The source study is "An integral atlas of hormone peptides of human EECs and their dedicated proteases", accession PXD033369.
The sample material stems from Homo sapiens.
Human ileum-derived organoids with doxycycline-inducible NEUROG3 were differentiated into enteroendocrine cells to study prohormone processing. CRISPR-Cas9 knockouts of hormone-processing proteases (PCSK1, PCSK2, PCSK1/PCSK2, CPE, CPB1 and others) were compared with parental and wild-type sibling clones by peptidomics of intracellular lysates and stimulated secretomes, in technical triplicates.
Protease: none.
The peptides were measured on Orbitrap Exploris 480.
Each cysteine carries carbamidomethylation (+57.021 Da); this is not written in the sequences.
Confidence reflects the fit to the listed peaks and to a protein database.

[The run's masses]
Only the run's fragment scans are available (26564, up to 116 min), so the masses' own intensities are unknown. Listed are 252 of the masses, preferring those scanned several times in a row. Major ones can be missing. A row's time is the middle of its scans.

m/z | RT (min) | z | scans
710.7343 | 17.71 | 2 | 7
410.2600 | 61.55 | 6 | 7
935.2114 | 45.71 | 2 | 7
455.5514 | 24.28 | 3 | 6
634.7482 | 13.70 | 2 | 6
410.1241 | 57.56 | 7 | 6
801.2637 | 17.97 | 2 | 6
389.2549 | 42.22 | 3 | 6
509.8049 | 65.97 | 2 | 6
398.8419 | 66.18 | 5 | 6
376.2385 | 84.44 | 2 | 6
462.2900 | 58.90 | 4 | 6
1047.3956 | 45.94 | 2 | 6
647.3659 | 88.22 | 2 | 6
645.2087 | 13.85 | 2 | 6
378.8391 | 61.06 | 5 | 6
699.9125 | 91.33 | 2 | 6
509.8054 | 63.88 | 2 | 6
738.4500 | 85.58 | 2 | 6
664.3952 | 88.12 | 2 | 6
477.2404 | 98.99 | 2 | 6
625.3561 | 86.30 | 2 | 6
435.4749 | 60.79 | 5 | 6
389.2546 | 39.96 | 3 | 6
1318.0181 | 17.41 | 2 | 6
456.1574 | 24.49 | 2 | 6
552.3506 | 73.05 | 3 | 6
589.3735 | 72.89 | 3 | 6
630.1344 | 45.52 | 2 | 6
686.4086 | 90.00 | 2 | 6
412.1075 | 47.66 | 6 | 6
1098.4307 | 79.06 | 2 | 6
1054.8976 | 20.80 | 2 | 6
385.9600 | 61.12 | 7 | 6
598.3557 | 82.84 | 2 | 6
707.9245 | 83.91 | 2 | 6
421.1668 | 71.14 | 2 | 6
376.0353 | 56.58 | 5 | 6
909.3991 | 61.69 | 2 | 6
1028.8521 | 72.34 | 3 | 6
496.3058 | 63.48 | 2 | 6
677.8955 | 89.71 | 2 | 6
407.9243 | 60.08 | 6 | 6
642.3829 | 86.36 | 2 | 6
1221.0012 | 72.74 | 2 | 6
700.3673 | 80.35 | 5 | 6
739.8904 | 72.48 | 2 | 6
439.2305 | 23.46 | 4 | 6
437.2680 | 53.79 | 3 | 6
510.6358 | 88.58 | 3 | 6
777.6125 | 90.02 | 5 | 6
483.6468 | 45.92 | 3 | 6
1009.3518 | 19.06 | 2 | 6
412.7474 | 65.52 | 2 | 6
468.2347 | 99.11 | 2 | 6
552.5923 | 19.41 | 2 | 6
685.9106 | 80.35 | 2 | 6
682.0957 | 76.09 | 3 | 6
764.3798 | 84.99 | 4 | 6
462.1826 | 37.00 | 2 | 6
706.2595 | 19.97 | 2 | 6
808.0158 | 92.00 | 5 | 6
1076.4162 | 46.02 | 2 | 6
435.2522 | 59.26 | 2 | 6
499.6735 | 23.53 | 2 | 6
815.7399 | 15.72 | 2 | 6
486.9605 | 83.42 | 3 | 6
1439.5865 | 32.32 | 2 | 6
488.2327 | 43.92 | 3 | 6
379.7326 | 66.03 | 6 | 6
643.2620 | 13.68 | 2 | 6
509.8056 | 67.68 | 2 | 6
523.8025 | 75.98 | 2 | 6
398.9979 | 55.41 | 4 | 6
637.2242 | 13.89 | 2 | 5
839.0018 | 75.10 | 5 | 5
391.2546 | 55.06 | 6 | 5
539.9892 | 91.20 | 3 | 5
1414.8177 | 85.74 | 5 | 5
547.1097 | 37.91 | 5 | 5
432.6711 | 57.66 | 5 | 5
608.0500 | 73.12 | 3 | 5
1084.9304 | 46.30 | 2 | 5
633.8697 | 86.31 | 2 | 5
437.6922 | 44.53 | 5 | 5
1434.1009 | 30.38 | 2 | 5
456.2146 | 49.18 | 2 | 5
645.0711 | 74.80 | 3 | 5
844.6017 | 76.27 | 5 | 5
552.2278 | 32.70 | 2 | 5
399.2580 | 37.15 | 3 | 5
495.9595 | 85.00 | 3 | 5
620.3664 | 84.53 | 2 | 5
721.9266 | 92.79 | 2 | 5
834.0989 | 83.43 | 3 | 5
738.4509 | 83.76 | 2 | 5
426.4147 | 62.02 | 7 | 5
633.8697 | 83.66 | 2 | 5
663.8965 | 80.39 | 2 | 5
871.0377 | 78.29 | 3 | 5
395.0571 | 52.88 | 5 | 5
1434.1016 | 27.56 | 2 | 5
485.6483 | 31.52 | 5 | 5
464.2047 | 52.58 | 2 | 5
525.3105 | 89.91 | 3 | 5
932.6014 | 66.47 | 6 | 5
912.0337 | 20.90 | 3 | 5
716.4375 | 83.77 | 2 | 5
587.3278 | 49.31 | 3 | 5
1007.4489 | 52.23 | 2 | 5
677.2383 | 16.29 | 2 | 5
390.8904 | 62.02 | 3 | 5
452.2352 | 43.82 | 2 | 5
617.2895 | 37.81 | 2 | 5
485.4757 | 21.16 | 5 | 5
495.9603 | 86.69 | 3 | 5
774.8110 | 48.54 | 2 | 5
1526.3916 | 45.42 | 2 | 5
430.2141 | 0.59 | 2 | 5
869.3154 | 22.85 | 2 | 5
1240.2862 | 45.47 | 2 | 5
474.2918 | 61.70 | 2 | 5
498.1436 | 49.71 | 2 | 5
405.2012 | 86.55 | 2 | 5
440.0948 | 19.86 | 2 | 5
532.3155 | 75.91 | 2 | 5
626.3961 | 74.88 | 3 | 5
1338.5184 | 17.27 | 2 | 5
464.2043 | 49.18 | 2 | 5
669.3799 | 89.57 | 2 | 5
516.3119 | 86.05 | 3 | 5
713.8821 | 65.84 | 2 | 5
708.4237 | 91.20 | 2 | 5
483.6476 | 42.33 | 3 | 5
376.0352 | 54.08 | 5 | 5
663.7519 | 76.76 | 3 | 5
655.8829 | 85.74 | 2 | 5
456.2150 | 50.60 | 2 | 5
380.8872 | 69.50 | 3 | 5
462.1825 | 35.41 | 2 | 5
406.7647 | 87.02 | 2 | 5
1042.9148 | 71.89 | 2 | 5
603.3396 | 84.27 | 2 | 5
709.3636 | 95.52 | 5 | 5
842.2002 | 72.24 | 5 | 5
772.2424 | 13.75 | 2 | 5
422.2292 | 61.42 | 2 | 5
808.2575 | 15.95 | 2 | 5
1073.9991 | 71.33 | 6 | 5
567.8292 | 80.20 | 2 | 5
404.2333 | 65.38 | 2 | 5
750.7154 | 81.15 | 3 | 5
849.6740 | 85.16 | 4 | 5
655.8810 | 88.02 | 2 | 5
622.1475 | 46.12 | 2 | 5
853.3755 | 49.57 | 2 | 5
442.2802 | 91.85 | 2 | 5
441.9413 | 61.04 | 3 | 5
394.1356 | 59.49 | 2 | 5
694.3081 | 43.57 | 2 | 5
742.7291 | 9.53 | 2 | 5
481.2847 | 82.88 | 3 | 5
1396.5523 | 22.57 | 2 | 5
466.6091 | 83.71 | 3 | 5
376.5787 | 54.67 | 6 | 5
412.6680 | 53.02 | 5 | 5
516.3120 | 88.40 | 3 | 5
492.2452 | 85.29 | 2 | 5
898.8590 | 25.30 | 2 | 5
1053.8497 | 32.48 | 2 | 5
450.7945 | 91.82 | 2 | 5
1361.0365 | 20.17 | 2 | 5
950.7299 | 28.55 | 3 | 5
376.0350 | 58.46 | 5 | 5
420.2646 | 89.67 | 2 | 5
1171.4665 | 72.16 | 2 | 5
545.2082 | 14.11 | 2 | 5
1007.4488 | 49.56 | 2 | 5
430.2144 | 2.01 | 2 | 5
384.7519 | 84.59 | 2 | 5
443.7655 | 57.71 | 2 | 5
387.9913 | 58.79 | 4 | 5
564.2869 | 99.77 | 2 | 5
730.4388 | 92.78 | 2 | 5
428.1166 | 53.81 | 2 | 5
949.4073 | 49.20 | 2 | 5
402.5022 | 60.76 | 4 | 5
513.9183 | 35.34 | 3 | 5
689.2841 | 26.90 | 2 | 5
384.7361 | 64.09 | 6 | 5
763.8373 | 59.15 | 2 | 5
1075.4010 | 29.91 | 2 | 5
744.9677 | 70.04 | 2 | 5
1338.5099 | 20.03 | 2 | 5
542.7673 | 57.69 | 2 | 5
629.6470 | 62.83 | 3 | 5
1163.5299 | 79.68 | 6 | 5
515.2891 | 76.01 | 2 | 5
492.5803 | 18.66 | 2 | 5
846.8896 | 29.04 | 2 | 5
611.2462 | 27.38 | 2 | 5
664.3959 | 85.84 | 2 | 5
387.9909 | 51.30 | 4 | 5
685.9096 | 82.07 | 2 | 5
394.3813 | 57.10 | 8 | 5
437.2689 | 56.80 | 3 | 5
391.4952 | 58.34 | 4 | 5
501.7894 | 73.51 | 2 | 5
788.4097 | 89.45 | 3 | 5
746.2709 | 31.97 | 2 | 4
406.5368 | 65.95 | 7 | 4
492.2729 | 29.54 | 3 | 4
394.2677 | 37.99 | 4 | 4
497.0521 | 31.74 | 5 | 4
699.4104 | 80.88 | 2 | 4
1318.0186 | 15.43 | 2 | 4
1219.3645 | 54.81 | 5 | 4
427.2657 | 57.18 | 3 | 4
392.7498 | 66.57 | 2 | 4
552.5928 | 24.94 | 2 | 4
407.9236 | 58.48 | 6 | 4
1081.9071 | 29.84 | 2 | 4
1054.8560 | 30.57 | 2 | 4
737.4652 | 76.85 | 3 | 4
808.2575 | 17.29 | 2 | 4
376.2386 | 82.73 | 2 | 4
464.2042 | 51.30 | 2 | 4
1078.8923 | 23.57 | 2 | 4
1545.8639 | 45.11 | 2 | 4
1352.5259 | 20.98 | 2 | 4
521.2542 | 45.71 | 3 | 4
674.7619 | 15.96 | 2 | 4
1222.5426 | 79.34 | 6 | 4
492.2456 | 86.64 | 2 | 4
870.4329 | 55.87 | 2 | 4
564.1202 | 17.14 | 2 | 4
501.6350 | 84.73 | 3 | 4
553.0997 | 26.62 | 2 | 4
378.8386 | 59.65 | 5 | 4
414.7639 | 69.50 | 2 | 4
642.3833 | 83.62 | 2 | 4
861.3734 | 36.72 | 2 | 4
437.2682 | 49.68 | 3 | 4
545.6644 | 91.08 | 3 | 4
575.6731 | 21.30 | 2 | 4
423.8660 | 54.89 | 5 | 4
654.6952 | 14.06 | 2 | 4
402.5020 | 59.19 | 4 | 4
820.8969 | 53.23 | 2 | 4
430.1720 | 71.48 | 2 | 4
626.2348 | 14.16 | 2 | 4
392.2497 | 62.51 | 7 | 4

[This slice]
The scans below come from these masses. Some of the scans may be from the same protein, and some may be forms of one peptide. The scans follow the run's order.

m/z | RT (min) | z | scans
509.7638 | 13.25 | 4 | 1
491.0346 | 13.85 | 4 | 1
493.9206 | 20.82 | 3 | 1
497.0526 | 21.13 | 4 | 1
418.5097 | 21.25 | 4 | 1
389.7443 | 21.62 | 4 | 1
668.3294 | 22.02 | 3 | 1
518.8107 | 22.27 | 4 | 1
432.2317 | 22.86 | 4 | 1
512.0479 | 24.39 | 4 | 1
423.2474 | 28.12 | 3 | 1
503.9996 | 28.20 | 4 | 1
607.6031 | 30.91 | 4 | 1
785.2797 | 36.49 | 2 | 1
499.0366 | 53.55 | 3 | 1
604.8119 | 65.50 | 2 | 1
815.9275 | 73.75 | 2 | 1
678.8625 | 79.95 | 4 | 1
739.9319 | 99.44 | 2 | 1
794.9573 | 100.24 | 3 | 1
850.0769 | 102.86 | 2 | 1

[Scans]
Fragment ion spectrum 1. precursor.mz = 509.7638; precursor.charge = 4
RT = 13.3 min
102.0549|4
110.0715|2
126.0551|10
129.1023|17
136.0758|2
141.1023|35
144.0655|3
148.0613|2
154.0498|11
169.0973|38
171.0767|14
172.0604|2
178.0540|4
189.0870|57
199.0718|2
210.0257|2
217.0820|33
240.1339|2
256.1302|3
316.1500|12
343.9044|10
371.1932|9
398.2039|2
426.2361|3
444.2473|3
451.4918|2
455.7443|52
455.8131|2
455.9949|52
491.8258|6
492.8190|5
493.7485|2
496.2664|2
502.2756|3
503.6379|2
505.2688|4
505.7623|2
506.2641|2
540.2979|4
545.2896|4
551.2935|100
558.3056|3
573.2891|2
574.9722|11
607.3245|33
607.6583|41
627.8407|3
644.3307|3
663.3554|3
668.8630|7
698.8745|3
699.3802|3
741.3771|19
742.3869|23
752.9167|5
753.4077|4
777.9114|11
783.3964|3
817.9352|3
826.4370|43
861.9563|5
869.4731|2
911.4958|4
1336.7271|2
Shortlist:
1) SEPAPASAAKQEKPAEKPAE (confidence 99%)
From: UV excision repair protein RAD23 homolog B (RAD23B, P54727)
Matched peaks: 102.05 imm. E; 141.10 int(PA-28); 148.06 y1; 169.10 int(PA); 189.09 a2; 199.07 b2-18; 217.08 b2; 240.13 int(APA); 256.13 int(PAS); 316.15 y3; 371.19 y7^2; 398.20 int(PASAA); 426.24 y4-18; 444.25 y4; 455.74 y18^4; 455.99 y18^4+i; 551.29 y16^3; 573.29 y5; 574.97 y17^3; 607.32 y18^3; 607.66 y18^3+i; 627.84 y11^2; 644.33 y6; 663.36 y12^2; 698.87 y13^2; 699.38 y13^2+i; 741.38 y7; 742.39 y14^2; 777.91 y15^2; 826.44 y16^2; 861.96 y17^2; 869.47 y8

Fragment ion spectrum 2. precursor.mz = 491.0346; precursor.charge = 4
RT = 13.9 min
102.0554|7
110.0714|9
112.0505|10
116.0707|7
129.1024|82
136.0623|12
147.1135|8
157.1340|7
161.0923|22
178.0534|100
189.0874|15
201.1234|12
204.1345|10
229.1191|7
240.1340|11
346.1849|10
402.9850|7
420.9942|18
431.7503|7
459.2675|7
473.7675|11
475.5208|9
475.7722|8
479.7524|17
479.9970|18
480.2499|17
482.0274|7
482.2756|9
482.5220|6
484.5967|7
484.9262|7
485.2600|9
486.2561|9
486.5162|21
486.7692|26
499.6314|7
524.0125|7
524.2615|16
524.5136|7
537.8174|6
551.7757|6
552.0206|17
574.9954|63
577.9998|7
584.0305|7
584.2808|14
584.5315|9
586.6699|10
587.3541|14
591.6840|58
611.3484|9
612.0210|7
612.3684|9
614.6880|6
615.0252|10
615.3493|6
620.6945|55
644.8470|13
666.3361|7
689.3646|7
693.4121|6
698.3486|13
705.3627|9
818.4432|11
Shortlist:
1) TSSSRAVVVKKIETRDGK (confidence 99%)
From: Keratin, type II cytoskeletal 8 (KRT8, P05787) (or a close relative)
Matched peaks: 102.06 imm. E; 129.10 y1-18; 147.11 y1; 161.09 a2; 189.09 b2; 204.13 y2; 473.77 y8^2; 537.82 y9^2; 586.67 b16^3; 587.35 y10^2; 591.68 y16^3; 620.69 y17^3; 689.36 b7; 693.41 b13^2; 705.36 y6; 818.44 y7

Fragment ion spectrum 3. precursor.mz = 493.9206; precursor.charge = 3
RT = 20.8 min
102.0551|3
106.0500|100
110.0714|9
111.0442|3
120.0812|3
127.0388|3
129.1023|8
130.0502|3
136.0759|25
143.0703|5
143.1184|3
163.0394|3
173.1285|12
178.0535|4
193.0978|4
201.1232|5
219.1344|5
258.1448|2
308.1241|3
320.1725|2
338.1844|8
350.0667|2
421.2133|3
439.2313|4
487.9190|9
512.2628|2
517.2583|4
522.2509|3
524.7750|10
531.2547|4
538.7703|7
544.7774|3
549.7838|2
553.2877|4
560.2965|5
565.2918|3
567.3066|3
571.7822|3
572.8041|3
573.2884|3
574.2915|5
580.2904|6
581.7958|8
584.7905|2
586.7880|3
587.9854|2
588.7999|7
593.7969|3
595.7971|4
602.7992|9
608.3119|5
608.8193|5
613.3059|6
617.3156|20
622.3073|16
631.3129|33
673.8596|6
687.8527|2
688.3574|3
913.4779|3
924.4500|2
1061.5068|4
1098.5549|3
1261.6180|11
Shortlist:
1) SIHTKTTSGYAGGLS (confidence 99%)
From: Keratin, type II cytoskeletal 8 (KRT8, P05787) (or a close relative)
Matched peaks: 106.05 y1; 110.07 imm. H; 136.08 imm. Y; 173.13 a2; 201.12 b2; 219.13 y2; 258.14 y3-18; 308.12 int(SGY); 320.17 b3-18; 338.18 b3; 421.21 b4-18; 439.23 b4; 487.92 parent-18^3; 512.26 y11-18^2; 538.77 b10^2; 565.29 b11-18^2; 571.78 y12^2; 574.29 b11^2; 593.80 b12-18^2; 602.80 b12^2; 622.31 b13-18^2; 631.31 b13^2; 687.85 b14^2; 688.36 b14^2+i; 913.48 b9; 1261.62 b13

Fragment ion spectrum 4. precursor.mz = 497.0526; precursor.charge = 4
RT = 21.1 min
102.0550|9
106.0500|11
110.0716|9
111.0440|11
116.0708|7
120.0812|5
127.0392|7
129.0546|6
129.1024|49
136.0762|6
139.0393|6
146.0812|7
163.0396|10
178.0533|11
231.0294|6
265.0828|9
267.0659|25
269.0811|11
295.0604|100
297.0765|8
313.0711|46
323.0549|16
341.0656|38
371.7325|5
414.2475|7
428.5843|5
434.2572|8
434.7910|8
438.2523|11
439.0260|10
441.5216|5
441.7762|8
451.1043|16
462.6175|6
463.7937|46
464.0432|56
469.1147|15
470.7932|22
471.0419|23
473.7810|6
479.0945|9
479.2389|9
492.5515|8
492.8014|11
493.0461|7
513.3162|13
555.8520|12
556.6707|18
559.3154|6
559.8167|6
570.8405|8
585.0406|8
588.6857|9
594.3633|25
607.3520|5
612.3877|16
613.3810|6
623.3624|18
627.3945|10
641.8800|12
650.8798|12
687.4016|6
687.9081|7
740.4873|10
Shortlist:
1) SRAVVVKKIETRDGKLVS (confidence 99%)
From: Keratin, type II cytoskeletal 8 (KRT8, P05787) (or a close relative)
Matched peaks: 102.06 imm. E; 106.05 y1; 414.25 b4; 434.79 b8^2; 438.25 y8^2; 492.55 parent-18^4; 492.80 parent-17^4; 513.32 b5; 555.85 b10^2; 556.67 b15^3; 559.32 y10^2; 559.82 y10^2+i; 594.36 b16^3; 612.39 b6; 623.36 y11^2; 627.39 b17^3; 740.49 b7

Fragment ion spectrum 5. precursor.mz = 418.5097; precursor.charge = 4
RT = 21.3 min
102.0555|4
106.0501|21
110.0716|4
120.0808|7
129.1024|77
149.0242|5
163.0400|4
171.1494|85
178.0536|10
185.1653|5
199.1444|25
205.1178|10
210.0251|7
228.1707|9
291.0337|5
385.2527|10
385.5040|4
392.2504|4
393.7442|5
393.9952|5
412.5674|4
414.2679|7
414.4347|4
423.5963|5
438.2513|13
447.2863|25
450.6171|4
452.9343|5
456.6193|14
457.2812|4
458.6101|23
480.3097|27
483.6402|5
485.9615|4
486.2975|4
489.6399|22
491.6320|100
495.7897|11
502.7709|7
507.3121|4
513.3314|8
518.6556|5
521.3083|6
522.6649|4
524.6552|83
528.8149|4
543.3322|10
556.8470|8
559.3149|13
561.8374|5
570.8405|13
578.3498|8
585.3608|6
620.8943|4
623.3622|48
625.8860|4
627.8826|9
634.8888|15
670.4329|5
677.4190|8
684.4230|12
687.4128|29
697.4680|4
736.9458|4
Against scan 4, the neutral mass is about 314.17 Da lighter. Shared peaks include that scan's y1, y8^2, y10^2 and y11^2. Moved by the same mass, divided by the ion's charge: that scan's b5 to 199.14 (b2 here), b16^3 to 489.64 (b13^3 here), b17^3 to 522.66 (b14^3 here).
Shortlist:
1) VVVKKIETRDGKLVS (confidence 99%)
From: Keratin, type II cytoskeletal 8 (KRT8, P05787) (or a close relative)
Matched peaks: 102.06 imm. E; 106.05 y1; 171.15 a2; 199.14 b2; 205.12 y2; 228.17 int(VK); 393.74 y14^4; 394.00 y14^4+i; 438.25 y8^2; 458.61 y12^3; 486.30 y5-17; 489.64 b13^3; 491.63 y13^3; 502.77 y9^2; 522.66 b14^3; 524.66 y14^3; 559.31 y10^2; 623.36 y11^2; 677.42 b12^2; 687.41 y12^2; 736.95 y13^2

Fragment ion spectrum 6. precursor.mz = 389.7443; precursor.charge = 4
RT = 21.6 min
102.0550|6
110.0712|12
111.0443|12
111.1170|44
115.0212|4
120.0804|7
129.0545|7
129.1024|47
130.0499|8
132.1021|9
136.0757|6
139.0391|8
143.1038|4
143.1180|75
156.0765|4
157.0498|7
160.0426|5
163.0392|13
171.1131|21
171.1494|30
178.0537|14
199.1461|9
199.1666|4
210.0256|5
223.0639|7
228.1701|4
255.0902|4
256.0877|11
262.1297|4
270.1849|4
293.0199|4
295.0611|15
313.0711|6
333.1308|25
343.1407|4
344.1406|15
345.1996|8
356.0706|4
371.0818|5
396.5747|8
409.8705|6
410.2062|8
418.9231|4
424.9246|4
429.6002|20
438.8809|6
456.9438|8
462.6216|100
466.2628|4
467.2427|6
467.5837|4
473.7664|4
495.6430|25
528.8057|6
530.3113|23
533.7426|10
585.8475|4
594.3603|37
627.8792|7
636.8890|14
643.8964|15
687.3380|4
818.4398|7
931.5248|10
Shortlist:
1) AVVVKKIETRDGKL (confidence 99%)
From: Keratin, type II cytoskeletal 8 (KRT8, P05787) (or a close relative)
Matched peaks: 102.06 imm. E; 132.10 y1; 143.12 a2; 171.11 b2; 171.15 int(VV-28); 199.15 int(VV); 228.17 int(VK); 270.18 b3; 345.20 y6^2; 396.57 y10^3; 429.60 y11^3; 462.62 y12^3; 466.26 y8^2; 495.64 y13^3; 530.31 y9^2; 585.85 y10-17^2; 594.36 y10^2; 643.90 y11^2; 818.44 y7; 931.52 y8

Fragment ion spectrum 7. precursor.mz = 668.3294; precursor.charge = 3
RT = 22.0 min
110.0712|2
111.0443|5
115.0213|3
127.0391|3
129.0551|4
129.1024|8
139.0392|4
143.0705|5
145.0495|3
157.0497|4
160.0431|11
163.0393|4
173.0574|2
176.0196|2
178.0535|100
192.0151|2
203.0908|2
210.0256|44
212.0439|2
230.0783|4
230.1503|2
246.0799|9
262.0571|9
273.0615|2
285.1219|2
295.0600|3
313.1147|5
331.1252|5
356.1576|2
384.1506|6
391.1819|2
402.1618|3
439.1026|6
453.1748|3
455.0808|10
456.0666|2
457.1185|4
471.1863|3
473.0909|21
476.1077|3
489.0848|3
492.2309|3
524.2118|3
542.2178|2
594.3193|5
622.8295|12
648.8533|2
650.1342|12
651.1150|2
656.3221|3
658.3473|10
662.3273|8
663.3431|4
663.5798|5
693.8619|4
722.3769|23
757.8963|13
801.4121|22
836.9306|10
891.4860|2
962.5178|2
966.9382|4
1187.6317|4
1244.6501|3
Shortlist:
1) DGGTASAGAAGPGAATKAVTKDE (confidence 99%)
From: Protein CDV3 homolog (CDV3, Q9UKY7)
Matched peaks: 173.06 b2; 230.08 b3; 313.11 b4-18; 331.13 b4; 384.15 b5-18; 391.18 y3; 402.16 b5; 471.19 b6-18; 492.23 y4; 542.22 b7-18; 594.32 y12^2; 622.83 y13^2; 658.35 y14^2; 693.86 y15^2; 722.38 y16^2; 757.90 y17^2; 801.41 y18^2; 836.93 y19^2; 891.49 y8; 962.52 y9; 1187.63 y12; 1244.65 y13

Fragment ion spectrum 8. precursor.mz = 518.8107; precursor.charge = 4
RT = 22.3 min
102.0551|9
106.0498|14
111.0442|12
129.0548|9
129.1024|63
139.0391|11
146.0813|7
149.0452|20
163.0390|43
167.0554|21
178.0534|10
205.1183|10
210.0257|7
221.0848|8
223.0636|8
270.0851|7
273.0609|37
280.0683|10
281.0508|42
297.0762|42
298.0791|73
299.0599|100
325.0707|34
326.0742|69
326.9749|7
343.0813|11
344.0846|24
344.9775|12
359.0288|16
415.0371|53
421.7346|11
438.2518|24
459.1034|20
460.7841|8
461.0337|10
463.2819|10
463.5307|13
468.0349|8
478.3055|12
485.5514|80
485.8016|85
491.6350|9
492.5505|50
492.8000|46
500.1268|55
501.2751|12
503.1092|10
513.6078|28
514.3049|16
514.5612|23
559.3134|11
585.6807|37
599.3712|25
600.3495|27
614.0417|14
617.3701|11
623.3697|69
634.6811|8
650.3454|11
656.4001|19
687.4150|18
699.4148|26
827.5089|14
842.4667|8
Against scan 4, this peptide measures about 87.03 Da heavier. Recurring here: scan 4's y1, y8^2, y10^2 and y11^2. Moved by the same mass, divided by the ion's charge: that scan's b4 to 501.28 (b5 here), b5 to 600.35 (b6 here), b6 to 699.41 (b7 here), b7 to 827.51 (b8 here), b8^2 to 478.31 (b9^2 here).
Shortlist:
1) SSRAVVVKKIETRDGKLVS (confidence 99%)
From: Keratin, type II cytoskeletal 8 (KRT8, P05787) (or a close relative)
Matched peaks: 102.06 imm. E; 106.05 y1; 205.12 y2; 438.25 y8^2; 478.31 b9^2; 491.64 y13^3; 501.28 b5; 514.30 parent-18^4; 514.56 parent-17^4; 559.31 y10^2; 585.68 b16^3; 599.37 b11^2; 600.35 b6; 623.37 y11^2; 656.40 b18^3; 687.42 y12^2; 699.41 b7; 827.51 b8

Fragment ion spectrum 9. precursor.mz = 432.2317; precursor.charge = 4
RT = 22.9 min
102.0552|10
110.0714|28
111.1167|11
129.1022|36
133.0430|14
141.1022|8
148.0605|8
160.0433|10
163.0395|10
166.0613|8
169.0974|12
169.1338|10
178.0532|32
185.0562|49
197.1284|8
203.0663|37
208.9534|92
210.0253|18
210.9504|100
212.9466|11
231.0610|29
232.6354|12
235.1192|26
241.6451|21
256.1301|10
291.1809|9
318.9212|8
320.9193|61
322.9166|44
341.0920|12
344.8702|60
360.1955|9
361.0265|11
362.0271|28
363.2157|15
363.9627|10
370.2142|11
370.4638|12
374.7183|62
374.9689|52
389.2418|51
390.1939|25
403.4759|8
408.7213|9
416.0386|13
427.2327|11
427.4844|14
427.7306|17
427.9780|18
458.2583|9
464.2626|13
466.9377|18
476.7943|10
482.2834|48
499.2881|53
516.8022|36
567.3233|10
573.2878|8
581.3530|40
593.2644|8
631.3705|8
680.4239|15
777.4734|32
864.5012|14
Shortlist:
1) DDPHKTPASPVVHIRG (confidence 99%)
From: Heterogeneous nuclear ribonucleoprotein L (HNRNPL, P14866)
Matched peaks: 110.07 imm. H; 203.07 a2; 231.06 b2; 241.65 y4^2; 256.13 int(PAS); 291.18 y5^2; 344.87 y10^3; 363.22 int(PHK); 374.72 y14^4; 374.97 y14^4+i; 389.24 y7^2; 403.48 y15^4; 427.73 parent-18^4; 427.98 parent-17^4; 464.26 int(PHKT); 466.94 y13^3; 482.28 y4; 499.29 y14^3; 516.80 y10^2; 567.32 y11^2; 573.29 b11^2; 581.35 y5; 593.26 b5; 631.37 y12^2; 680.42 y6; 777.47 y7; 864.50 y8

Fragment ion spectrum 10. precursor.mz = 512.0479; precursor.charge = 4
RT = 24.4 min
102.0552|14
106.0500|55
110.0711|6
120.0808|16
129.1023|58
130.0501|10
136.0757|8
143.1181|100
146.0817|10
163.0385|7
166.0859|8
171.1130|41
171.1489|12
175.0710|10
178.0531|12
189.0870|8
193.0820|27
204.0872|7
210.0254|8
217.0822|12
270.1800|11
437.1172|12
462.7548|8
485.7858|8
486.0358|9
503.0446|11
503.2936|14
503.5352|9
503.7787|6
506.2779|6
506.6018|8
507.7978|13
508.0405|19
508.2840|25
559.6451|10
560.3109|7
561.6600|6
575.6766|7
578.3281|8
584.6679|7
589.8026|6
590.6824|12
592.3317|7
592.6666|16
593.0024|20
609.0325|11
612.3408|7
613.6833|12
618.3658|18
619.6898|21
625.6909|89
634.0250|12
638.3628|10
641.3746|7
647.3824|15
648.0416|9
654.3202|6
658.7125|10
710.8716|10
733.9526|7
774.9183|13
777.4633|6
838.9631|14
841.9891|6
Relative to scan 6, the neutral mass is about 489.21 Da heavier. Recurring here: scan 6's b2 and b3. Moved by the same mass, divided by the ion's charge: that scan's y6^2 to 589.80 (y11^2 here), y8^2 to 710.87 (y13^2 here), y9^2 to 774.92 (y14^2 here), y10^2 to 838.96 (y15^2 here), y10^3 to 559.65 (y15^3 here).
Shortlist:
1) AVVVKKIETRDGKLVSESS (confidence 99%)
From: Keratin, type II cytoskeletal 8 (KRT8, P05787) (or a close relative)
Matched peaks: 102.06 imm. E; 106.05 y1; 143.12 a2; 171.11 b2; 175.07 y2-18; 189.09 int(SE-28); 193.08 y2; 217.08 int(SE); 270.18 b3; 559.65 y15^3; 589.80 y11^2; 592.67 y16^3; 593.00 y16^3+i; 618.37 b17^3; 625.69 y17^3; 647.38 b18^3; 654.32 y12^2; 658.71 y18^3; 710.87 y13^2; 774.92 y14^2; 838.96 y15^2

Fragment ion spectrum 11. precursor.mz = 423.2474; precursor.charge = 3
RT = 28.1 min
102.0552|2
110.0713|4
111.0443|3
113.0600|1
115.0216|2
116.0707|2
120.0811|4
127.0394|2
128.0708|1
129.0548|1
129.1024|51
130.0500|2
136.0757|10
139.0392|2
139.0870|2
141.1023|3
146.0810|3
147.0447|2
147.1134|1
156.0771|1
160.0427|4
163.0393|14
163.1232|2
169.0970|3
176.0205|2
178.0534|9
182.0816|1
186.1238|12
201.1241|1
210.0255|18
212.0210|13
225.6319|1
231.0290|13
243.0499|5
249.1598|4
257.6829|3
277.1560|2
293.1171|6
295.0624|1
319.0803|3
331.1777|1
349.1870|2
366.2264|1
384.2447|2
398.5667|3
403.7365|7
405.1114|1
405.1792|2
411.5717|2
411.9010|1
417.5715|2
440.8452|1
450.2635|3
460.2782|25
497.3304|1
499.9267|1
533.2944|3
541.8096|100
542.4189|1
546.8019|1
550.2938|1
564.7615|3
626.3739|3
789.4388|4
Shortlist:
1) KGYLM(ox)KRLVGS (confidence 85%)
From: Lethal(3)malignant brain tumor-like protein 2 (L3MBTL2, Q969R5)
Matched peaks: 136.08 imm. Y; 169.10 b2-17; 186.12 b2; 249.16 int(YL-28); 277.16 int(YL); 331.18 b3-18; 349.19 b3; 403.74 y7^2; 417.57 parent-17^3; 460.28 y8^2; 533.29 y9-17^2; 541.81 y9^2; 789.44 y7-17

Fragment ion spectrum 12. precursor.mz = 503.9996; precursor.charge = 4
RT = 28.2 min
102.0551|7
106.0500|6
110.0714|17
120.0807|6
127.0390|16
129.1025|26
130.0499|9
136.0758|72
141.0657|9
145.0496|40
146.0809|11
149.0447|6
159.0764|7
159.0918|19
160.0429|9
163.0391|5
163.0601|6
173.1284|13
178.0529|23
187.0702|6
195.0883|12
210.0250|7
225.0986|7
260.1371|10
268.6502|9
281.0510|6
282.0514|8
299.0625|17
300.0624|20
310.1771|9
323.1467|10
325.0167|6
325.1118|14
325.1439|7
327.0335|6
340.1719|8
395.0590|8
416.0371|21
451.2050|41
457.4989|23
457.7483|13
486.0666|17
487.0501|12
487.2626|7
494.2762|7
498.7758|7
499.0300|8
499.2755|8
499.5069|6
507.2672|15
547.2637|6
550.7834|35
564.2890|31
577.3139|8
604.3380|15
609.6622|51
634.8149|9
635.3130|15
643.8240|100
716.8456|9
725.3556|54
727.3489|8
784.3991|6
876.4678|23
Shortlist:
1) GHQQLYWSHPRKFGQGS (confidence 90%)
From: Small ribosomal subunit protein uS14 (RPS29, P62273)
Matched peaks: 106.05 y1; 110.07 imm. H; 120.08 imm. F; 136.08 imm. Y; 159.09 imm. W; 195.09 b2; 225.10 int(SH); 323.15 b3; 451.21 b4; 507.27 y9^2; 547.26 b5-17; 550.78 y10^2; 564.29 b5; 634.81 y11-18^2; 635.31 y11-17^2; 643.82 y11^2; 716.85 y12-17^2; 725.36 y12^2; 727.35 b6; 876.47 y8

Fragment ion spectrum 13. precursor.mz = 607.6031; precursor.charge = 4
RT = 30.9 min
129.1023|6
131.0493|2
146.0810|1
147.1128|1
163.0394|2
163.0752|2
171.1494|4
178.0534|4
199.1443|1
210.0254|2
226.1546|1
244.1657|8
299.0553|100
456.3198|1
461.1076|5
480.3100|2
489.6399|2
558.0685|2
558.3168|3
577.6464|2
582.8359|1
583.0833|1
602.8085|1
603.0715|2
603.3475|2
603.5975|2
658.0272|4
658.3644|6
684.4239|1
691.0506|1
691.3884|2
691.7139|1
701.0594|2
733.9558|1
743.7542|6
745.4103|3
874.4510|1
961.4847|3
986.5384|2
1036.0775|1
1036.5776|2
Shortlist:
1) VVKKIETRDGKLVSESSDVLPK (confidence 99%)
From: Keratin, type II cytoskeletal 8 (KRT8, P05787) (or a close relative)
Matched peaks: 129.10 y1-18; 147.11 y1; 171.15 a2; 199.14 b2; 226.15 y2-18; 244.17 y2; 456.32 y4; 489.64 b13^3; 558.07 y20^4; 558.32 y20^4+i; 577.65 y16^3; 582.84 y21^4; 583.08 y21^4+i; 603.35 parent-17^4; 603.60 parent-17^4+i; 658.03 b18^3; 658.36 b18^3+i; 684.42 b12^2; 691.05 b19^3; 691.39 b19^3+i; 701.06 y19^3; 733.96 b13^2; 743.75 y20^3; 745.41 y7; 874.45 y8; 961.48 y9; 986.54 b18^2; 1036.08 b19^2; 1036.58 b19^2+i

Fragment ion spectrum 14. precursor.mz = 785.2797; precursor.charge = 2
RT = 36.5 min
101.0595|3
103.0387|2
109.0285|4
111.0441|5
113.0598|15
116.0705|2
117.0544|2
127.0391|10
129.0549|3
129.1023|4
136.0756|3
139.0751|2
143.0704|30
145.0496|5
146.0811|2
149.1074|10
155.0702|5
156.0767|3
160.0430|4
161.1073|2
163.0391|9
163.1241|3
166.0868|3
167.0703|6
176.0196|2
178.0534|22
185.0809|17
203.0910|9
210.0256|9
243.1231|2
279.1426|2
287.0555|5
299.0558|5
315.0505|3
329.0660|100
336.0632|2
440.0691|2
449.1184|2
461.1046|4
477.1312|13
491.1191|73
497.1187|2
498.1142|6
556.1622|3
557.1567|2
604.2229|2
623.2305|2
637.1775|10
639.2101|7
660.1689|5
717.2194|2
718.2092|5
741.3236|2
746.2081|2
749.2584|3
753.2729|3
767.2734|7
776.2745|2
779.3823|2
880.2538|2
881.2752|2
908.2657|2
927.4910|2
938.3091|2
Shortlist: unassigned

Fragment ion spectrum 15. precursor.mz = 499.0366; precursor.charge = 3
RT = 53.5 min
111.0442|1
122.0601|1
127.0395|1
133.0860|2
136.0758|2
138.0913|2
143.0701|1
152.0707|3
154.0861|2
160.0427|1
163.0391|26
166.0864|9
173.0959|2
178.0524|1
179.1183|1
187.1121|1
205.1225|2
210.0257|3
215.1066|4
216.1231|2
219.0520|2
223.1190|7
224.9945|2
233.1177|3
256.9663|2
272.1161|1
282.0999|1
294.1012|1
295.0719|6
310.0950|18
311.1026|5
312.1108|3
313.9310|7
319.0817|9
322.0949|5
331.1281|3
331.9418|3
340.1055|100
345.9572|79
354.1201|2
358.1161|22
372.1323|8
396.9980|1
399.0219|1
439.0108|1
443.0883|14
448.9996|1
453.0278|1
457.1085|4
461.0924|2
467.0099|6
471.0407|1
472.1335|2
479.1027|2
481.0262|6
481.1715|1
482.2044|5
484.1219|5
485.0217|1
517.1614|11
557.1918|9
Shortlist: no reliable match

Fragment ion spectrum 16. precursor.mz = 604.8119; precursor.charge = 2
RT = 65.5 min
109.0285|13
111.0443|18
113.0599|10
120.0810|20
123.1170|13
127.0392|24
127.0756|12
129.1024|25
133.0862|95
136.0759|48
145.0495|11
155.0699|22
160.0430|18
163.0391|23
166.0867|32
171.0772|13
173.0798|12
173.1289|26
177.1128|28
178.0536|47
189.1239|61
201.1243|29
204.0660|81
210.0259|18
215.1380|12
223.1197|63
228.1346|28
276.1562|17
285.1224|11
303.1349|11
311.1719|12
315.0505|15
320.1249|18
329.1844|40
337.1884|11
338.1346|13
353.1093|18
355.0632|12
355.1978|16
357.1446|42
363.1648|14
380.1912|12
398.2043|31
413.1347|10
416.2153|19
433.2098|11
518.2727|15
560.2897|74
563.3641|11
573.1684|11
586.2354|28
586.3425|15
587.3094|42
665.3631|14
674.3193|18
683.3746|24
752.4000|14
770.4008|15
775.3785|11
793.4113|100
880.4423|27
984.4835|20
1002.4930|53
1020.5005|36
Shortlist:
1) GGLTSPGLSYSLG (confidence 98%)
From: Keratin, type II cytoskeletal 8 (KRT8, P05787) (or a close relative)
Matched peaks: 136.08 imm. Y; 189.12 y2; 228.13 b3; 276.16 y3; 311.17 b4-18; 320.12 int(SYS-18); 329.18 b4; 338.13 int(SYS); 355.20 int(SPGL); 398.20 b5-18; 416.22 b5; 665.36 b8-18; 683.37 b8; 752.40 b9-18; 770.40 b9; 793.41 y8; 880.44 y9; 1002.49 b11-18; 1020.50 b11

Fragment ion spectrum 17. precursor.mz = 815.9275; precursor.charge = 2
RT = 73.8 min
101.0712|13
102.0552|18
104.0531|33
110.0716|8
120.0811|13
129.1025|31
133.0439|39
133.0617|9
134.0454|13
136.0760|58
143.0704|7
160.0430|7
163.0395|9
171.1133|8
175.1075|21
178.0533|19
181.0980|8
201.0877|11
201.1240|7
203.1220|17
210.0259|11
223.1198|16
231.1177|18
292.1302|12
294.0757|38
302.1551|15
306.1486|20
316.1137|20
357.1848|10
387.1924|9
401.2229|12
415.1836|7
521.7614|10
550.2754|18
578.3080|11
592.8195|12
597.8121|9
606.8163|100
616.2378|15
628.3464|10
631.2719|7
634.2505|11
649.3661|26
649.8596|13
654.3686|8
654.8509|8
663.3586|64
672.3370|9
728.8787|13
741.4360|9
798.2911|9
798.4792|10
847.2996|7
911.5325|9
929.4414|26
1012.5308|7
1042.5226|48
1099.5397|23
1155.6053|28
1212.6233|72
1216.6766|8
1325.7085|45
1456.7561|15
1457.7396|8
Shortlist:
1) AEDVGSNKGAIIGLMVG (confidence 99%)
From: Amyloid-beta precursor protein (APP, P05067)
Matched peaks: 102.06 imm. E; 104.05 imm. M; 171.11 int(IG); 175.11 y2; 201.09 b2; 203.12 int(MV-28); 231.12 int(MV); 302.16 int(GLM); 306.15 y3; 316.11 b3; 401.22 y4-18; 415.18 b4; 521.76 b11^2; 578.31 b12^2; 597.81 b13-18^2; 606.82 b13^2; 649.37 y14-18^2; 649.86 y14-17^2; 654.85 b14-17^2; 663.36 b14^2; 728.88 b15^2; 929.44 b10; 1042.52 b11; 1155.61 b12; 1212.62 b13; 1216.68 y13; 1325.71 b14; 1456.76 b15

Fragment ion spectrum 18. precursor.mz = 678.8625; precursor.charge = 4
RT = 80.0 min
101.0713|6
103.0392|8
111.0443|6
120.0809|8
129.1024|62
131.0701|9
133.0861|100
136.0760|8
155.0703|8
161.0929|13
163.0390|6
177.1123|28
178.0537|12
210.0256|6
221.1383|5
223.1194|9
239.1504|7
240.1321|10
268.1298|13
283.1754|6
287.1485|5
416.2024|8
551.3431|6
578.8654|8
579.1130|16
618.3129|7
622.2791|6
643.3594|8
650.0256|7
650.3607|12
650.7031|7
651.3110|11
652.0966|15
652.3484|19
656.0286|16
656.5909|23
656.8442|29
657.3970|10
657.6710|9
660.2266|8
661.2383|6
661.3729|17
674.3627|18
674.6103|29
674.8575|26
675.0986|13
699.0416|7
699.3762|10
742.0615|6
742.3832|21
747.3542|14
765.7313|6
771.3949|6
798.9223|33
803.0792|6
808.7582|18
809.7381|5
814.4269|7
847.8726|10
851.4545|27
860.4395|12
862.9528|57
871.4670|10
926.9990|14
Shortlist:
1) EELDRAQERLATALQKLEEAEKAA (confidence 90%)
From: Tropomyosin beta chain (TPM2, P07951) (or a close relative)
Matched peaks: 101.07 imm. Q; 161.09 y2; 618.31 y6; 656.03 b17^3; 674.36 parent-18^4; 674.61 parent-17^4; 674.86 parent-17^4+i; 699.04 b18^3; 699.38 b18^3+i; 742.06 b19^3; 742.38 b13^2; 747.35 y7; 765.73 b20^3; 798.92 b14^2; 808.76 b21^3; 851.45 b22^3; 860.44 y8; 862.95 b15^2; 927.00 b16^2

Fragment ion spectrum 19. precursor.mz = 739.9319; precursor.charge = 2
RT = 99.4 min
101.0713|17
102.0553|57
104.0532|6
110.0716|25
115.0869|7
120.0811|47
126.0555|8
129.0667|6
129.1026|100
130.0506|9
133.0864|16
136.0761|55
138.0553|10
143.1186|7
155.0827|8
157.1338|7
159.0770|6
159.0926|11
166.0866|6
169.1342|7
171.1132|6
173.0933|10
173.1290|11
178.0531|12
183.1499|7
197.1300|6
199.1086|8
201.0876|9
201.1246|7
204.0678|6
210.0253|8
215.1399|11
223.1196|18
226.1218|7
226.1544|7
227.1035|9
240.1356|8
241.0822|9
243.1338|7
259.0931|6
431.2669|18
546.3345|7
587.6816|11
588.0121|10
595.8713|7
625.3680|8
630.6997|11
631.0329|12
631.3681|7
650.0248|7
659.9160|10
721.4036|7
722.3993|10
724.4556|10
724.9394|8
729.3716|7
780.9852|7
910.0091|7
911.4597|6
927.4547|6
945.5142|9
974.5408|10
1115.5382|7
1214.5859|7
Shortlist: no confident match

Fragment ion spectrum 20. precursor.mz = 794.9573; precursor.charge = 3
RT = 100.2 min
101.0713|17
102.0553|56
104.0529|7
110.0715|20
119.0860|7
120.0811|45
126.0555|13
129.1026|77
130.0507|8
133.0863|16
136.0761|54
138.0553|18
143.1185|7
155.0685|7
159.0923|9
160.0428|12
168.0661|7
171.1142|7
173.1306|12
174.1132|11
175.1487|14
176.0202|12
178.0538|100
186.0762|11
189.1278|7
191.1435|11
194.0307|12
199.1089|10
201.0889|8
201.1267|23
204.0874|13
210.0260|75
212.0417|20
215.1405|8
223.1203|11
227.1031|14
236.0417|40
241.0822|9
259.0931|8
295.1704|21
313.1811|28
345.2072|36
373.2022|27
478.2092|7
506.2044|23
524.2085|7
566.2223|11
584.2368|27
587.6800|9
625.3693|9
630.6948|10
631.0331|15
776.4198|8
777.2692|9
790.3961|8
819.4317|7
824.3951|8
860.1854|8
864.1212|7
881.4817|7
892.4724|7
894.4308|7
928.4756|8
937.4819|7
Shortlist: unassigned

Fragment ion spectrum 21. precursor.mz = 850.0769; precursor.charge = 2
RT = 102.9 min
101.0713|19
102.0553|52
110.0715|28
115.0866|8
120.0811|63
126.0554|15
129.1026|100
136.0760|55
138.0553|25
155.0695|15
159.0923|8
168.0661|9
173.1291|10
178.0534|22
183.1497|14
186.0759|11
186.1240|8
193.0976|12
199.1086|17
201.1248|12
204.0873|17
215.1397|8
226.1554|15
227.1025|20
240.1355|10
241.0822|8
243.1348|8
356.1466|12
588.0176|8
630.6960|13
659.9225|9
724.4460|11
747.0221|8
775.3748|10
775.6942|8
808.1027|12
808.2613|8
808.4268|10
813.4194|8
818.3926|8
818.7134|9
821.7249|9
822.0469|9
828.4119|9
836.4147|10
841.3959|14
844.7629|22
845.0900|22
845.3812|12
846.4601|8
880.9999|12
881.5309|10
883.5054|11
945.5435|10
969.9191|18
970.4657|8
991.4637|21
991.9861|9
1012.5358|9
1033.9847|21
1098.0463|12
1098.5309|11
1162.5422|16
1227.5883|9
Shortlist: no reliable match

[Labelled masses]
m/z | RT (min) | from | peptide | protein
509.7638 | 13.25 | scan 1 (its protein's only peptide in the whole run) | SEPAPASAAKQEKPAEKPAE | RAD23B (rests on one peptide)
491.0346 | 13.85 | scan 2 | TSSSRAVVVKKIETRDGK | KRT8 (or a close relative)
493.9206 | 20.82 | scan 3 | SIHTKTTSGYAGGLS | KRT8 (or a close relative)
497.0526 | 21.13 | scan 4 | SRAVVVKKIETRDGKLVS | KRT8 (or a close relative)
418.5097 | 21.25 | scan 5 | VVVKKIETRDGKLVS | KRT8 (or a close relative)
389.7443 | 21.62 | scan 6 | AVVVKKIETRDGKL | KRT8 (or a close relative)
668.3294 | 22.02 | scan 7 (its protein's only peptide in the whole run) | DGGTASAGAAGPGAATKAVTKDE | CDV3 (rests on one peptide)
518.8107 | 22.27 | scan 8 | SSRAVVVKKIETRDGKLVS | KRT8 (or a close relative)
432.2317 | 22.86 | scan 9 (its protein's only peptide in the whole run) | DDPHKTPASPVVHIRG | HNRNPL (rests on one peptide)
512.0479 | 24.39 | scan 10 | AVVVKKIETRDGKLVSESS | KRT8 (or a close relative)
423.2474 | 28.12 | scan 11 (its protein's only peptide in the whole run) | KGYLM(ox)KRLVGS | L3MBTL2 (rests on one peptide)
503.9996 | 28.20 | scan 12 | GHQQLYWSHPRKFGQGS | RPS29
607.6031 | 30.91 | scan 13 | VVKKIETRDGKLVSESSDVLPK | KRT8 (or a close relative)
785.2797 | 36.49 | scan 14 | unlabelled | -
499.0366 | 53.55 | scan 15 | unlabelled | -
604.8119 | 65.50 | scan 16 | GGLTSPGLSYSLG | KRT8 (or a close relative)
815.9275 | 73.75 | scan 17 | AEDVGSNKGAIIGLMVG | APP
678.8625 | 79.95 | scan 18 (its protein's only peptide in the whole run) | EELDRAQERLATALQKLEEAEKAA | TPM2 (or a close relative) (rests on one peptide)
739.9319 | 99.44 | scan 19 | unlabelled | -
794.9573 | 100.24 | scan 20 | unlabelled | -
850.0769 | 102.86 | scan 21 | unlabelled | -

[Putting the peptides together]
- Scans 2, 3, 4, 5, 6, 8, 10, 13 and 16: 9 peptides of Keratin, type II cytoskeletal 8 (KRT8, P05787). These scans cover residues 410-424, 428-440 and 455-483 of its 483 residues.